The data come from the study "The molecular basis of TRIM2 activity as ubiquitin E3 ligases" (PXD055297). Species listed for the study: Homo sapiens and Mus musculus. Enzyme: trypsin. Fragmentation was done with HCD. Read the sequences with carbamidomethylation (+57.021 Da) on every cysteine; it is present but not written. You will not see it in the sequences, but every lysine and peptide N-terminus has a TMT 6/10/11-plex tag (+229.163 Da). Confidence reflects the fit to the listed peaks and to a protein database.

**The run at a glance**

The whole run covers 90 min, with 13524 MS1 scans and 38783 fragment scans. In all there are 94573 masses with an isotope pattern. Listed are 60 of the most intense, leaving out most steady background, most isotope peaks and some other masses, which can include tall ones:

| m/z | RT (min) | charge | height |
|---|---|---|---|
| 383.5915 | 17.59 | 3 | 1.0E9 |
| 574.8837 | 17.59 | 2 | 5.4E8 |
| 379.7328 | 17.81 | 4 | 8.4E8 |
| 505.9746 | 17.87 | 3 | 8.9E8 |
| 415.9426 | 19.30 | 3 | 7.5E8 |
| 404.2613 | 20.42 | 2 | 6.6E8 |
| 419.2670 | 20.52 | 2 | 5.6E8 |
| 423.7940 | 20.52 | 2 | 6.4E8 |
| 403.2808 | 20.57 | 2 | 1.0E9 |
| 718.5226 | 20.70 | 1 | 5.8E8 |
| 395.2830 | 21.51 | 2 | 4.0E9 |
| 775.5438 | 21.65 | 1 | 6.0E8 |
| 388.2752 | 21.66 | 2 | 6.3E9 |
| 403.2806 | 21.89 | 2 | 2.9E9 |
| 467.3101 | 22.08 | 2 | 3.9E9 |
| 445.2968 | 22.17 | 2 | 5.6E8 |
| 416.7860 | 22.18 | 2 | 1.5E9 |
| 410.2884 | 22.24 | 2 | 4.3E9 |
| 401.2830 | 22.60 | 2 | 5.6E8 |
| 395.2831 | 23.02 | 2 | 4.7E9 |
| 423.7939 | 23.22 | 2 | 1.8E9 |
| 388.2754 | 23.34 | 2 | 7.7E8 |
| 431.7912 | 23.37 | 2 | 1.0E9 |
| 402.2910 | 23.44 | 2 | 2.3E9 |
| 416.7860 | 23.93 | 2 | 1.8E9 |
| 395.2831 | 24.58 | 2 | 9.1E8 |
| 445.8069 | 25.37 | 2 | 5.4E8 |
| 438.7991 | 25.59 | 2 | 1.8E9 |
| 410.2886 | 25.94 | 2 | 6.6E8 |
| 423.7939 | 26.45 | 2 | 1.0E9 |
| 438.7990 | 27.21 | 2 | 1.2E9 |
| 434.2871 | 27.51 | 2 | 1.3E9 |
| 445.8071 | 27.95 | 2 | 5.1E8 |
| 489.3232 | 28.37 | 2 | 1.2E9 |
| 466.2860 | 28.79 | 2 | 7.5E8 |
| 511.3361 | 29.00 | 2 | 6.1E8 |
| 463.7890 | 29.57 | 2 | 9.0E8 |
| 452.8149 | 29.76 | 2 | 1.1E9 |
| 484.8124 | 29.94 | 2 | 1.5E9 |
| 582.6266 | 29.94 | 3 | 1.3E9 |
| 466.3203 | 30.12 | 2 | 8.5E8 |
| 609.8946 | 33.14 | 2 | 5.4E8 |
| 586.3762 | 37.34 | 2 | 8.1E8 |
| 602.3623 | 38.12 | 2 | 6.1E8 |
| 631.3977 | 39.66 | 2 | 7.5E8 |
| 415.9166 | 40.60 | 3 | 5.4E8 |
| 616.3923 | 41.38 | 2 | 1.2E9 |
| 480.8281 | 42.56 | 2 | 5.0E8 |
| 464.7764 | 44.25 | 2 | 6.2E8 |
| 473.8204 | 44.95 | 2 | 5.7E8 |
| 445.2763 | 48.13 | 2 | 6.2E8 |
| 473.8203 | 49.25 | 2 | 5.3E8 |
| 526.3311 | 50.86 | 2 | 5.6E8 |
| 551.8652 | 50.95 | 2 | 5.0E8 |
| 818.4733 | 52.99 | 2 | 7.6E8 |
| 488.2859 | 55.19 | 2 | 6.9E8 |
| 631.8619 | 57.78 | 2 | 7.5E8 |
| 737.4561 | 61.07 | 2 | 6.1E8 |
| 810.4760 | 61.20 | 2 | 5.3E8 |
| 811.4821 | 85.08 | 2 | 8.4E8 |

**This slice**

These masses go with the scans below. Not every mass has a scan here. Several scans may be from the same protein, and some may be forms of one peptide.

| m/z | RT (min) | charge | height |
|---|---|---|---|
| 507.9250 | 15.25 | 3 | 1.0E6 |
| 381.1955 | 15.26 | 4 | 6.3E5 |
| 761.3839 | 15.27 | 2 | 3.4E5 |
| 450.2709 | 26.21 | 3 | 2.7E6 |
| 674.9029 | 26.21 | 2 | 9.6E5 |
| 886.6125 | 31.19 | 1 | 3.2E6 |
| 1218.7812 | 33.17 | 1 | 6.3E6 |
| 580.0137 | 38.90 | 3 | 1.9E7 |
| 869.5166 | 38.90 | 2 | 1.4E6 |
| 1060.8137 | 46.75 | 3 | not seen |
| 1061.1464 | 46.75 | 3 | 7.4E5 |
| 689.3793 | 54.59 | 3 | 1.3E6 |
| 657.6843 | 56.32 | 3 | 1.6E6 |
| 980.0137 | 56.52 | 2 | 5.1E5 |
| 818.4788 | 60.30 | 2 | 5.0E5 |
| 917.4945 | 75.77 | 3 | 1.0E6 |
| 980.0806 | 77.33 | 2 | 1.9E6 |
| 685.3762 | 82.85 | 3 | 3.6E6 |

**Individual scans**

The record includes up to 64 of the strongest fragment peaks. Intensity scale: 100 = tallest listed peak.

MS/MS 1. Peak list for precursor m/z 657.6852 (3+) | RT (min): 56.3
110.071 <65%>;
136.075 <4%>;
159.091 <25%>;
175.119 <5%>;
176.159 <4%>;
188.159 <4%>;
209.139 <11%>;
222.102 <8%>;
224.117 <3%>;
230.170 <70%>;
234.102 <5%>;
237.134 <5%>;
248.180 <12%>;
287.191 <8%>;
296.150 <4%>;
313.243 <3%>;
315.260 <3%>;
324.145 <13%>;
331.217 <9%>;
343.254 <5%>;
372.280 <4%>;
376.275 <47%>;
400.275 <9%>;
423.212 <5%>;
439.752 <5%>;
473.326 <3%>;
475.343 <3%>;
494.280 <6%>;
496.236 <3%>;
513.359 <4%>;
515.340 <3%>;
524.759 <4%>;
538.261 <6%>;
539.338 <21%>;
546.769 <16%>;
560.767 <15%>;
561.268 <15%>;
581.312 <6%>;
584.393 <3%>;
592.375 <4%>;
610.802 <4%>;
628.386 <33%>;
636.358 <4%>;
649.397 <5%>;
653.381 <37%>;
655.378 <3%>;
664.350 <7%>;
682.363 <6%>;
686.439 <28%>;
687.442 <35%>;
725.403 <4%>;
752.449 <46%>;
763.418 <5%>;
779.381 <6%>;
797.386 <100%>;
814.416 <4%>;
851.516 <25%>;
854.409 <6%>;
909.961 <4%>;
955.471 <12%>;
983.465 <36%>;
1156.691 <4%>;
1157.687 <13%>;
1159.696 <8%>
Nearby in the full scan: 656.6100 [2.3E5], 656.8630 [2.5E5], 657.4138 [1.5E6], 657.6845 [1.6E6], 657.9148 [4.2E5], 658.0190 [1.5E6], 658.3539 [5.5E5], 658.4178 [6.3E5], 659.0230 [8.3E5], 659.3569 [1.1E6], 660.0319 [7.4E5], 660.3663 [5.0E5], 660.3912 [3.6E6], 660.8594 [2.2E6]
Peak annotations: 110.071 -> Imm-H; 136.075 -> Imm-Y; 159.091 -> Imm-W; 209.139 -> int HV-CO; 230.170 -> tag ion; 237.134 -> int HV; 296.150 -> int WH-CO; 324.145 -> int WH; 331.217 -> b1; 376.275 -> y1; 423.212 -> int WHV; 494.280 -> b2; 539.338 -> y2; 560.767 -> b7²⁺; 561.268 -> b7²⁺ iso1; 581.312 -> b3; 636.358 -> y3-NH3; 653.381 -> y3; 664.350 -> b4-H2O; 682.363 -> b4; 752.449 -> y4; 779.381 -> b5-H2O; 797.386 -> b5; 851.516 -> y5; 955.471 -> a6; 983.465 -> b6
Proposed peptides:
1. TYSTDWHVVNYK (prob. 99%)
From: Dedicator of cytokinesis protein 11 (Dock11, A2AF47)

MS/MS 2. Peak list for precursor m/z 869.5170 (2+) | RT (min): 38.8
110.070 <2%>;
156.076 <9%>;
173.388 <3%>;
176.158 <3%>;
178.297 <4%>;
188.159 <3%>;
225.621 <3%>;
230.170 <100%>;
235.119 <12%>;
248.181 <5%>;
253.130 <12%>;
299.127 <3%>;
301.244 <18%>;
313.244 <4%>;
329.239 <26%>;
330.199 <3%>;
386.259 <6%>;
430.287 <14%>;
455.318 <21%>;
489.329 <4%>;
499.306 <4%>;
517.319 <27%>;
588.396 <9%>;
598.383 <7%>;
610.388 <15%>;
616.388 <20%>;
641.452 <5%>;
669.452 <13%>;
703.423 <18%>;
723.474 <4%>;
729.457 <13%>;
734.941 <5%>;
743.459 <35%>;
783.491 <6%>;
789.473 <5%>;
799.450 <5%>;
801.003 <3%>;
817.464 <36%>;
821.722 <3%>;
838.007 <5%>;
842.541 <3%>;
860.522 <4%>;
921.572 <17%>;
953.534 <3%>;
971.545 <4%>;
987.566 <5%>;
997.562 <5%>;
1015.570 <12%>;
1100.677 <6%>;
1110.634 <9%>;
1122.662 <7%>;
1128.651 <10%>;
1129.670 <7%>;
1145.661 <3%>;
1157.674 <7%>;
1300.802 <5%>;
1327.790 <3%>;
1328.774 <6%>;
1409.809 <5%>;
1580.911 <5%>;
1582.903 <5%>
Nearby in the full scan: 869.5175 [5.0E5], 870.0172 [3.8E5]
Peak annotations: 110.070 -> Imm-H; 156.076 -> y1; 230.170 -> tag ion; 235.119 -> y2-H2O; 253.130 -> y2; 301.244 -> a1; 329.239 -> b1; 430.287 -> b2; 455.318 -> int KP; 489.329 -> a3; 499.306 -> b3-H2O; 517.319 -> b3; 588.396 -> a4; 598.383 -> b4-H2O; 610.388 -> y3; 616.388 -> b4; 669.452 -> int PTIK; 703.423 -> b5; 723.474 -> y4; 734.941 -> b10-NH3²⁺; 743.459 -> b10²⁺; 789.473 -> a6; 799.450 -> b6-H2O; 817.464 -> b6; 860.522 -> parent-H2O²⁺; 921.572 -> y6; 987.566 -> a8; 997.562 -> b8-H2O; 1015.570 -> b8; 1110.634 -> b9-H2O; 1122.662 -> y8; 1128.651 -> b9; 1409.809 -> y11
Proposed peptides:
1. VTSVSNPTIKPH (prob. 99%)
From: Rho guanine nucleotide exchange factor 7 (Arhgef7, Q9ES28)

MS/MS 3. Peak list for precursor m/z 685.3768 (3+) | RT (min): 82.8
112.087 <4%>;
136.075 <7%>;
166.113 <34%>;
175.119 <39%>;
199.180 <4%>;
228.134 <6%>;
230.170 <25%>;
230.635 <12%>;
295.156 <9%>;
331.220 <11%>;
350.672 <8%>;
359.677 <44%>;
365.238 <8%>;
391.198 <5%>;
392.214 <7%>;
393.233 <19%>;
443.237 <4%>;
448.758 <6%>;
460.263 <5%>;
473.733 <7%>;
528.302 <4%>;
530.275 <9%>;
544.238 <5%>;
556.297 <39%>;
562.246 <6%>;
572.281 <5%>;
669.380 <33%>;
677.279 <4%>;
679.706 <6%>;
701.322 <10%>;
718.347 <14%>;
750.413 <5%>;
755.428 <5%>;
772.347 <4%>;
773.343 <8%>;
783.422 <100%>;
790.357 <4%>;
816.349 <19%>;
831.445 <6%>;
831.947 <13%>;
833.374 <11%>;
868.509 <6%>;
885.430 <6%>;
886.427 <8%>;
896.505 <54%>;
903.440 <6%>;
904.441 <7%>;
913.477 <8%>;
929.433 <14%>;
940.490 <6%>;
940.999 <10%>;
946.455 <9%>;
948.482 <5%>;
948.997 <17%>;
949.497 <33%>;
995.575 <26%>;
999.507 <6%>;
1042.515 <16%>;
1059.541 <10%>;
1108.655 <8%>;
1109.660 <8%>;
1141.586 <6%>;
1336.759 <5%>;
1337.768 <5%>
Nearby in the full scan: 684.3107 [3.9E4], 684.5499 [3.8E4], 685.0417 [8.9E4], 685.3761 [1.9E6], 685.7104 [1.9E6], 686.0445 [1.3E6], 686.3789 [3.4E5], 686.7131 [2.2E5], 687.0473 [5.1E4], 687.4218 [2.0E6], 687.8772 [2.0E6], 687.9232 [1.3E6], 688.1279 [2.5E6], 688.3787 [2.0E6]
Peak annotations: 112.087 -> Imm-R-NH3; 136.075 -> Imm-Y; 166.113 -> y2²⁺; 175.119 -> y1; 228.134 -> int LN; 230.170 -> tag ion; 230.635 -> y3²⁺; 295.156 -> y4²⁺; 331.220 -> y2; 350.672 -> y5-H2O²⁺; 359.677 -> y5²⁺; 365.238 -> a1; 391.198 -> int YLN; 393.233 -> b1; 443.237 -> y3-NH3; 460.263 -> y3; 473.733 -> y7²⁺; 528.302 -> a2; 530.275 -> y8²⁺; 544.238 -> int EEER; 556.297 -> b2; 572.281 -> y4-NH3; 669.380 -> b3; 701.322 -> y5-NH3; 718.347 -> y5; 755.428 -> a4; 783.422 -> b4; 816.349 -> y6-NH3; 831.445 -> y13²⁺; 833.374 -> y6; 868.509 -> a5; 896.505 -> b5; 929.433 -> y7-NH3; 946.455 -> y7; 995.575 -> b6; 1042.515 -> y8-NH3; 1059.541 -> y8; 1108.655 -> b7; 1109.660 -> b7 iso1; 1141.586 -> y9-NH3; 1336.759 -> b9; 1337.768 -> b9 iso1
Proposed peptides:
1. YYLNLVLIDEEERR (prob. 99%)
From: Vacuolar protein sorting-associated protein 26B (Vps26b, Q8C0E2)

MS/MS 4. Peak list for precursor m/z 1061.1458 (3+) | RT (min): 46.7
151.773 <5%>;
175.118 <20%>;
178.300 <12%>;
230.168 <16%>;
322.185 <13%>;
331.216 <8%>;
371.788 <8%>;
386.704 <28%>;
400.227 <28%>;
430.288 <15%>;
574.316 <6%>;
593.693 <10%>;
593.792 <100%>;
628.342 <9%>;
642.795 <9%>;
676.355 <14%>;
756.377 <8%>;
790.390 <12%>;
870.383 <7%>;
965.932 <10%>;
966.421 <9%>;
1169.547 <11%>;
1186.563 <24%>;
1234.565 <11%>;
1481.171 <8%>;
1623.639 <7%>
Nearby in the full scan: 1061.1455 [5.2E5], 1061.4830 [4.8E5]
Peak annotations: 175.118 -> y1; 230.168 -> tag ion; 322.185 -> y5²⁺; 331.216 -> b1; 386.704 -> y6²⁺; 400.227 -> y3; 430.288 -> b2; 593.792 -> y10²⁺; 642.795 -> y11-NH3²⁺; 676.355 -> b4; 790.390 -> b6; 1169.547 -> y10-NH3; 1186.563 -> y10; 1234.565 -> b10
Proposed peptides:
1. TVMDGGLESDGPNM[+15.9949]TEN[+0.9840]GLEDESRPQR picked at isotope +1 (prob. 90%)
From: RNA-binding protein FXR2 (FXR2, P51116, Homo sapiens)

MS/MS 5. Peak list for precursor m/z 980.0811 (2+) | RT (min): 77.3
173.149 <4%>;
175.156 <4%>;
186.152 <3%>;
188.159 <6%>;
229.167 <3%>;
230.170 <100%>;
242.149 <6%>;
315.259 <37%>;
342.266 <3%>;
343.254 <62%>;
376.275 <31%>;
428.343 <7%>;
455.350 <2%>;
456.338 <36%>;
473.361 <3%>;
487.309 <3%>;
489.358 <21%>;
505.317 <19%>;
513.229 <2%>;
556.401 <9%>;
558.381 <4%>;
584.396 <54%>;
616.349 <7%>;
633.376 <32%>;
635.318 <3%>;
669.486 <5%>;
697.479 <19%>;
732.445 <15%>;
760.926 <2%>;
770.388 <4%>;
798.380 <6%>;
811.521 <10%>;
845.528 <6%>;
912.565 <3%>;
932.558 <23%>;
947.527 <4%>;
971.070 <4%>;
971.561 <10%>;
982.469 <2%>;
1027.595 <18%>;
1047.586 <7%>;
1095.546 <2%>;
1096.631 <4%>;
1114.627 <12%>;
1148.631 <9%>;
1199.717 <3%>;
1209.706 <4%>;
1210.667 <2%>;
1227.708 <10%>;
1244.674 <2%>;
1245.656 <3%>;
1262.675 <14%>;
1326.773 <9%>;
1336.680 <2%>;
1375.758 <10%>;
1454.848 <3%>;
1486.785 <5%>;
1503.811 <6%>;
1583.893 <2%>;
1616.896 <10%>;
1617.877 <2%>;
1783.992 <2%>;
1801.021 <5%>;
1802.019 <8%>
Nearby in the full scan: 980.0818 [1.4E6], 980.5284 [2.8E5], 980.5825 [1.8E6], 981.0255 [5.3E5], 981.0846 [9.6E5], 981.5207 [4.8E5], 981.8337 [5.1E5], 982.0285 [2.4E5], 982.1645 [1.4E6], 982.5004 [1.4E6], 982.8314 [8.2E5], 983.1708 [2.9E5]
Peak annotations: 230.170 -> tag ion; 242.149 -> int IQ; 315.259 -> a1; 343.254 -> b1; 376.275 -> y1; 428.343 -> a2; 456.338 -> b2; 487.309 -> y2-H2O; 505.317 -> y2; 556.401 -> a3; 584.396 -> b3; 616.349 -> y3-NH3; 633.376 -> y3; 669.486 -> a4; 697.479 -> b4; 732.445 -> y4; 811.521 -> b5; 845.528 -> y5; 912.565 -> b6; 932.558 -> y6; 971.070 -> parent-H2O²⁺; 971.561 -> parent-NH3²⁺; 1027.595 -> b7; 1047.586 -> y7; 1114.627 -> b8; 1148.631 -> y8; 1199.717 -> a9; 1209.706 -> b9-H2O; 1227.708 -> b9; 1244.674 -> y9-H2O; 1245.656 -> y9-NH3; 1262.675 -> y9; 1326.773 -> b10; 1375.758 -> y10; 1454.848 -> b11; 1486.785 -> y11-NH3; 1503.811 -> y11; 1583.893 -> b12; 1616.896 -> y12
Proposed peptides:
1. IIQINTDSLVQEK (prob. 99%)
From: Dedicator of cytokinesis protein 11 (Dock11, A2AF47)

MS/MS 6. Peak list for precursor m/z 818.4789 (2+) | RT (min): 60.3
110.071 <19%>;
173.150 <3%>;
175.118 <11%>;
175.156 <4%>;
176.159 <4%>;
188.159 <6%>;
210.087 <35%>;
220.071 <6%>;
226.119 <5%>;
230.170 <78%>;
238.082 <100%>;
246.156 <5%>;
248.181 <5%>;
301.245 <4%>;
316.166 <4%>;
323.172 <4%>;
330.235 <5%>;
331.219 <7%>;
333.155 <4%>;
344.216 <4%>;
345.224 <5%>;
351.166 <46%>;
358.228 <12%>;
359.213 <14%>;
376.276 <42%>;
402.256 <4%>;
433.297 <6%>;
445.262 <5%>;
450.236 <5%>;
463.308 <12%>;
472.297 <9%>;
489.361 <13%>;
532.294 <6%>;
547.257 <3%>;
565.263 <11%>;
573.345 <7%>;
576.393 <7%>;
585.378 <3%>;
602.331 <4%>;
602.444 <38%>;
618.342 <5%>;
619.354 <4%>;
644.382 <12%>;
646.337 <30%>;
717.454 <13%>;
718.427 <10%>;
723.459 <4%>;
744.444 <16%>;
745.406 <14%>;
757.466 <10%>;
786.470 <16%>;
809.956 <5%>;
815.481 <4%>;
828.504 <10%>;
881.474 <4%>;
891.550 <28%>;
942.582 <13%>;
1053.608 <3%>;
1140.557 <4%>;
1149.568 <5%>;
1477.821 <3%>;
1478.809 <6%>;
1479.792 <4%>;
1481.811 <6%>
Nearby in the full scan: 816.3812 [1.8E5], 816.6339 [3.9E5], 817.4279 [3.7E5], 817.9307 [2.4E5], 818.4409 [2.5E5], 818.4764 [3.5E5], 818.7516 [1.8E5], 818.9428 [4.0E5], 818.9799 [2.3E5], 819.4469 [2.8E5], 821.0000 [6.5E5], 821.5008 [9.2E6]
Peak annotations: 230.170 -> tag ion; 316.166 -> int PAF; 330.235 -> a1; 358.228 -> b1; 376.276 -> y1; 445.262 -> b2; 463.308 -> y2; 532.294 -> b3; 576.393 -> y3; 618.342 -> a4; 646.337 -> b4; 723.459 -> y4; 745.406 -> b5; 891.550 -> y6
Proposed peptides:
1. QSSNVPAFLSK (prob. 99%)
From: Heat shock factor protein 2 (Hsf2, P38533)

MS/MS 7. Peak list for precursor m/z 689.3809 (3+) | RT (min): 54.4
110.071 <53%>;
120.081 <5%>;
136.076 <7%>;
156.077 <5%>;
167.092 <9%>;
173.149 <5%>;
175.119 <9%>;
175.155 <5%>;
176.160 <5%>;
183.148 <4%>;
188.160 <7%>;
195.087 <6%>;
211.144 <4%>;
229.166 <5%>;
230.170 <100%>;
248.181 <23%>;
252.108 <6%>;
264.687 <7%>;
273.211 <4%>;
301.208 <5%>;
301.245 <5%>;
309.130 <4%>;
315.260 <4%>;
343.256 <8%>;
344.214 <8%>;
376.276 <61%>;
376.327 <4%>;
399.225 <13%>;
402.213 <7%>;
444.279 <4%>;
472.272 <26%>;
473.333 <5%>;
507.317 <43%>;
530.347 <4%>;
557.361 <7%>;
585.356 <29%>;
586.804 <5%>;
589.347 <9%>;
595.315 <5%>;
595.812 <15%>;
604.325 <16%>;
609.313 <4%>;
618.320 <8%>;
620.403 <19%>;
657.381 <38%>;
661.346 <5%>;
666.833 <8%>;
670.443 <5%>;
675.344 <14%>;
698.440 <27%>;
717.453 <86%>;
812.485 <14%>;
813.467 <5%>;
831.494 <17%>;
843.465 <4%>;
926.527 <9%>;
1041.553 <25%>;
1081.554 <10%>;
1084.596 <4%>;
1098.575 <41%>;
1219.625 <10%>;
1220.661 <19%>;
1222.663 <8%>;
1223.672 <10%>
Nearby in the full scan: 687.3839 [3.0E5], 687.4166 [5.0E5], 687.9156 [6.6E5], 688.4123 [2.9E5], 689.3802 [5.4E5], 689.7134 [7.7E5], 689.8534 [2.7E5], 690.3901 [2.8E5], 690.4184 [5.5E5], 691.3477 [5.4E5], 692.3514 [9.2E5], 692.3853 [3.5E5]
Peak annotations: 110.071 -> Imm-H; 167.092 -> int GH-CO; 183.148 -> int PL-CO; 195.087 -> int GH; 211.144 -> int PL; 230.170 -> tag ion; 252.108 -> int HN; 309.130 -> int GHN; 344.214 -> b1; 376.276 -> y1; 444.279 -> a2; 472.272 -> b2; 507.317 -> y2; 557.361 -> a3; 585.356 -> b3; 609.313 -> b9-H2O²⁺; 618.320 -> b9²⁺; 620.403 -> y3; 666.833 -> b10-NH3²⁺; 670.443 -> a4; 675.344 -> b10²⁺; 698.440 -> b4; 717.453 -> y4; 812.485 -> b5; 831.494 -> y5; 926.527 -> b6; 1041.553 -> b7; 1081.554 -> b8-NH3; 1098.575 -> b8
Proposed peptides:
1. NQLLNNDGHNPLMK (prob. 99%)
From: Dedicator of cytokinesis protein 11 (Dock11, A2AF47)

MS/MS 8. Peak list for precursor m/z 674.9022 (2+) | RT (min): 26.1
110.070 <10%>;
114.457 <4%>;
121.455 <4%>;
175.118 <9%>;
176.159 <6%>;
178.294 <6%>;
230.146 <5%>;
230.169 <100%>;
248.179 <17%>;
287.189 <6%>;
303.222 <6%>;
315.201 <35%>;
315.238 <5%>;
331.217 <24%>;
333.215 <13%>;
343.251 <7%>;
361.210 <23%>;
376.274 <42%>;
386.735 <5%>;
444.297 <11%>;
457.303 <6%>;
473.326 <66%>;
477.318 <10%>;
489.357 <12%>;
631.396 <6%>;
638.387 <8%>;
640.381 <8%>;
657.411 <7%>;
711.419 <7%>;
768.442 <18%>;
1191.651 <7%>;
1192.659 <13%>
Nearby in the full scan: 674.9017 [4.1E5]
Peak annotations: 110.070 -> Imm-H; 230.169 -> tag ion; 303.222 -> a1; 331.217 -> b1; 376.274 -> y1; 444.297 -> b2; 477.318 -> y2; 638.387 -> b4; 640.381 -> y3; 711.419 -> y4; 768.442 -> y5
Proposed peptides:
1. TLHGAYTK (prob. 99%)
From: Dedicator of cytokinesis protein 11 (Dock11, A2AF47)

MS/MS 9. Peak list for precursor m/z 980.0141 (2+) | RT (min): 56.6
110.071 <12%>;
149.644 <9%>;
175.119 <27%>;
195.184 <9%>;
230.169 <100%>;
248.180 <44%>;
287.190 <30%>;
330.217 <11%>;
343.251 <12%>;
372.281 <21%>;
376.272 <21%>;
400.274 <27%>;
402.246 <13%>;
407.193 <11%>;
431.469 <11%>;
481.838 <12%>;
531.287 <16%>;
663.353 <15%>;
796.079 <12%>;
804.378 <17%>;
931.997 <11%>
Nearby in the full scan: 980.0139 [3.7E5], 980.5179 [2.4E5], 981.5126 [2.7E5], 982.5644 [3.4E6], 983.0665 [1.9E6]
Peak annotations: none made
Proposed peptides: not identified

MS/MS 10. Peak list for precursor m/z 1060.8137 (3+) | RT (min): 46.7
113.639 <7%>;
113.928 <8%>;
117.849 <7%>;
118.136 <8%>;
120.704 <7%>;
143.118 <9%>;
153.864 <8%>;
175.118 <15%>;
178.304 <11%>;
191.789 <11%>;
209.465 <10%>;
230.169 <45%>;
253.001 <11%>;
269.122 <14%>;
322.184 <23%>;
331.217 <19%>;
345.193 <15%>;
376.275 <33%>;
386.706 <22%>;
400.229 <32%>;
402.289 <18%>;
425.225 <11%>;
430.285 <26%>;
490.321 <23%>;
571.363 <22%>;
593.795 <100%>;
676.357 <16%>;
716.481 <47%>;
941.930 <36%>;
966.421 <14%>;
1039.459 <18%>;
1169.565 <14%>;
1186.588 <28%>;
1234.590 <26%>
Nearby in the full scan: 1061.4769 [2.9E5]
Peak annotations: 175.118 -> y1; 230.169 -> tag ion; 269.122 -> int GPN; 322.184 -> y5²⁺; 331.217 -> b1; 386.706 -> y6²⁺; 400.229 -> y3; 402.289 -> a2; 430.285 -> b2; 593.795 -> y10²⁺; 676.357 -> b4; 1169.565 -> y10-NH3; 1186.588 -> y10; 1234.590 -> b10
Proposed peptides:
1. TVMDGGLESDGPNM[+15.9949]TEN[+0.9840]GLEDESRPQR (prob. 80%)
From: RNA-binding protein FXR2 (FXR2, P51116, Homo sapiens), if the peptide is right

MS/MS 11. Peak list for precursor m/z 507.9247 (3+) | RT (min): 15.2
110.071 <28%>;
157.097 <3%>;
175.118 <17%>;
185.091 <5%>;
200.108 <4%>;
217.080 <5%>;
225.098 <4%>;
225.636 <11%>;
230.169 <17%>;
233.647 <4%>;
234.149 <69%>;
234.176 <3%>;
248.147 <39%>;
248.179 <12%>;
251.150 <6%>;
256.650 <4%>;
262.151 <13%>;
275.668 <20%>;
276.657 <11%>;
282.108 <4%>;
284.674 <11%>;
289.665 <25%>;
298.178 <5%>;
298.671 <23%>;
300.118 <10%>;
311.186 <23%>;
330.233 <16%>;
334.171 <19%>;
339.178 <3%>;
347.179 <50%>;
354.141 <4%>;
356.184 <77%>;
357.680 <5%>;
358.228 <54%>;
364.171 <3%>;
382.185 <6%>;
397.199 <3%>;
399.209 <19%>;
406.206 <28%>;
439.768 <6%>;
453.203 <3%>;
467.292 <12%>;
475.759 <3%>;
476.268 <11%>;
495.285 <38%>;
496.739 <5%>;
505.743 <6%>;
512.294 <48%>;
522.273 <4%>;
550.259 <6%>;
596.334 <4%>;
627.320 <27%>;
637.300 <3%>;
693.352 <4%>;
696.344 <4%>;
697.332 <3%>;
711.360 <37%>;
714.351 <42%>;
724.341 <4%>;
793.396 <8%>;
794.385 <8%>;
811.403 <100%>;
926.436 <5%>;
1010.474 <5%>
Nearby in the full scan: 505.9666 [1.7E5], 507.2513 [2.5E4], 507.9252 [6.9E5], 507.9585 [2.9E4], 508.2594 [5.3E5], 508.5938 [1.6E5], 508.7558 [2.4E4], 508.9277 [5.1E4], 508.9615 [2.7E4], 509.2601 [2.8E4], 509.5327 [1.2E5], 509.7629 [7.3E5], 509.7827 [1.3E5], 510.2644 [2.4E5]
Peak annotations: 110.071 -> Imm-H; 157.097 -> int PS-CO; 175.118 -> y1; 185.091 -> int PS; 200.108 -> y3²⁺; 217.080 -> int TD; 225.098 -> int HS; 230.169 -> tag ion; 248.147 -> b2²⁺; 251.150 -> int LH; 256.650 -> y4²⁺; 262.151 -> y2; 282.108 -> int DPS-H2O; 289.665 -> b3-H2O²⁺; 298.671 -> b3²⁺; 300.118 -> int DPS; 330.233 -> a1; 347.179 -> b4-H2O²⁺; 354.141 -> int HTD; 356.184 -> b4²⁺; 357.680 -> y6²⁺; 358.228 -> b1; 382.185 -> y3-NH3; 397.199 -> y7-H2O²⁺; 399.209 -> y3; 406.206 -> y7²⁺; 467.292 -> a2; 495.285 -> b2; 496.739 -> b7-H2O²⁺; 505.743 -> b7²⁺; 512.294 -> y4; 550.259 -> int PSDLH; 596.334 -> b3; 627.320 -> y5; 693.352 -> b4-H2O; 696.344 -> y6-H2O; 697.332 -> y6-NH3; 711.360 -> b4; 714.351 -> y6; 793.396 -> y7-H2O; 794.385 -> y7-NH3; 811.403 -> y7; 926.436 -> y8; 1010.474 -> b7
Proposed peptides:
1. QHTDPSDLHSR (prob. 99%)
From: Transcription factor AP-2-beta (Tfap2b, Q61313)

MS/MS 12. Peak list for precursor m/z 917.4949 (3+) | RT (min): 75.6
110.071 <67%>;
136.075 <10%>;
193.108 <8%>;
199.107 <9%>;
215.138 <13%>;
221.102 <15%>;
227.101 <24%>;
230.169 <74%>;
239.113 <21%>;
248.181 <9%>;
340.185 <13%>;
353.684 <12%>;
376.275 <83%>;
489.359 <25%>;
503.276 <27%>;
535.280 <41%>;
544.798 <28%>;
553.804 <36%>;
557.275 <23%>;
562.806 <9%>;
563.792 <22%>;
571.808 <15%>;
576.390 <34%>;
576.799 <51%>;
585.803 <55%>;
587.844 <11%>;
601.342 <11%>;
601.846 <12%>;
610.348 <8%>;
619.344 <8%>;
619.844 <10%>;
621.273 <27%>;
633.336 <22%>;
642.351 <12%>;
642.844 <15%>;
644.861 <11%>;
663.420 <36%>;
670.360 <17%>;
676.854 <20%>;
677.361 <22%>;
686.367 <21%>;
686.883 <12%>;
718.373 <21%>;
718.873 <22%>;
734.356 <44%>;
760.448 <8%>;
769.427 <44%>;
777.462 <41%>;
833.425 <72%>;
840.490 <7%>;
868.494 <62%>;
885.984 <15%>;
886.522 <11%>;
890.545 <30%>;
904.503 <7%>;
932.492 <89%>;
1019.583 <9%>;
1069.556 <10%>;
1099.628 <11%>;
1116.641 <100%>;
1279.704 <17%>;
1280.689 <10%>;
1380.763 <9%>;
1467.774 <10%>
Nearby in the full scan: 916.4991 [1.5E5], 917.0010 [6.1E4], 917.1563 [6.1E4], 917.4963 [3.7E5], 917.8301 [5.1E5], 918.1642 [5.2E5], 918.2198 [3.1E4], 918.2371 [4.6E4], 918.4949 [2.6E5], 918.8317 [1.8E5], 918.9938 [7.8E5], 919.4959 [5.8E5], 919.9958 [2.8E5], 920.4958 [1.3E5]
Peak annotations: 110.071 -> Imm-H; 136.075 -> Imm-Y; 199.107 -> int PE-CO; 215.138 -> int TL; 221.102 -> int HT-H2O; 227.101 -> int PE; 230.169 -> tag ion; 239.113 -> int HT; 340.185 -> int PEL; 376.275 -> y1; 489.359 -> y2; 535.280 -> b7²⁺; 557.275 -> b3-CH4SO; 576.390 -> y3; 576.799 -> b8-H2O²⁺; 585.803 -> b8²⁺; 621.273 -> b3; 633.336 -> b9-H2O²⁺; 642.351 -> b9²⁺; 663.420 -> y4; 670.360 -> b4-CH4SO; 676.854 -> b10-H2O²⁺; 677.361 -> b10-H2O²⁺ iso1; 734.356 -> b4; 769.427 -> b5-CH4SO; 777.462 -> y5; 833.425 -> b5; 868.494 -> b6-CH4SO; 890.545 -> y6; 904.503 -> a6; 932.492 -> b6; 1019.583 -> y7; 1069.556 -> b7; 1099.628 -> y8-NH3; 1116.641 -> y8; 1279.704 -> y9; 1380.763 -> y10; 1467.774 -> y11
Proposed peptides:
1. EM[+15.9949]DIVVHTLSTYPELNSSIK (prob. 99%)
From: Vacuolar protein sorting-associated protein 26B (Vps26b, Q8C0E2)

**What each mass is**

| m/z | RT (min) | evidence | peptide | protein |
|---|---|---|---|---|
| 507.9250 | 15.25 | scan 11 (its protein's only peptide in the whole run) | QHTDPSDLHSR | Tfap2b (rests on one peptide) |
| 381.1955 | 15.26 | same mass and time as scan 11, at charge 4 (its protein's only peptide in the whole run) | QHTDPSDLHSR | Tfap2b (rests on one peptide) |
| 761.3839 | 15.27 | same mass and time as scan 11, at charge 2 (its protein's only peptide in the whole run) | QHTDPSDLHSR | Tfap2b (rests on one peptide) |
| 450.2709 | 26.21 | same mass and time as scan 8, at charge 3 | TLHGAYTK | Dock11 |
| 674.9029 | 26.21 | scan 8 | TLHGAYTK | Dock11 |
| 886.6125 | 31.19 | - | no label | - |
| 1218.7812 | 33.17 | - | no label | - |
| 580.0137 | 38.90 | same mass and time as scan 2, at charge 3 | VTSVSNPTIKPH | Arhgef7 |
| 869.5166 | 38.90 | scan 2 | VTSVSNPTIKPH | Arhgef7 |
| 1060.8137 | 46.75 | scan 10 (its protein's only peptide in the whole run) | TVMDGGLESDGPNM[+15.9949]TEN[+0.9840]GLEDESRPQR (uncertain) | FXR2, if the peptide is right (rests on one peptide) |
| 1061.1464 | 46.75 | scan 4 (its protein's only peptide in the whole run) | TVMDGGLESDGPNM[+15.9949]TEN[+0.9840]GLEDESRPQR picked at isotope +1 | FXR2 (rests on one peptide) |
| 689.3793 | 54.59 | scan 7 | NQLLNNDGHNPLMK | Dock11 |
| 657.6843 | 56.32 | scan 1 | TYSTDWHVVNYK | Dock11 |
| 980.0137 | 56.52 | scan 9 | no label | - |
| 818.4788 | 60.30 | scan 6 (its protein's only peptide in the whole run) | QSSNVPAFLSK | Hsf2 (rests on one peptide) |
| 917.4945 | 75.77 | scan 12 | EM[+15.9949]DIVVHTLSTYPELNSSIK | Vps26b |
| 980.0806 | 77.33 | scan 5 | IIQINTDSLVQEK | Dock11 |
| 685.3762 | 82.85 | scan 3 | YYLNLVLIDEEERR | Vps26b |

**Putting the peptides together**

- Scans 1, 5, 7 and 8: 4 peptides of Dedicator of cytokinesis protein 11 (Dock11, A2AF47). These scans cover residues 107-118, 270-282, 1421-1434 and 1741-1748 of its 2073 residues.
- Scans 3 and 12: 2 peptides of Vacuolar protein sorting-associated protein 26B (Vps26b, Q8C0E2). These scans cover residues 144-163 and 270-283 of its 336 residues.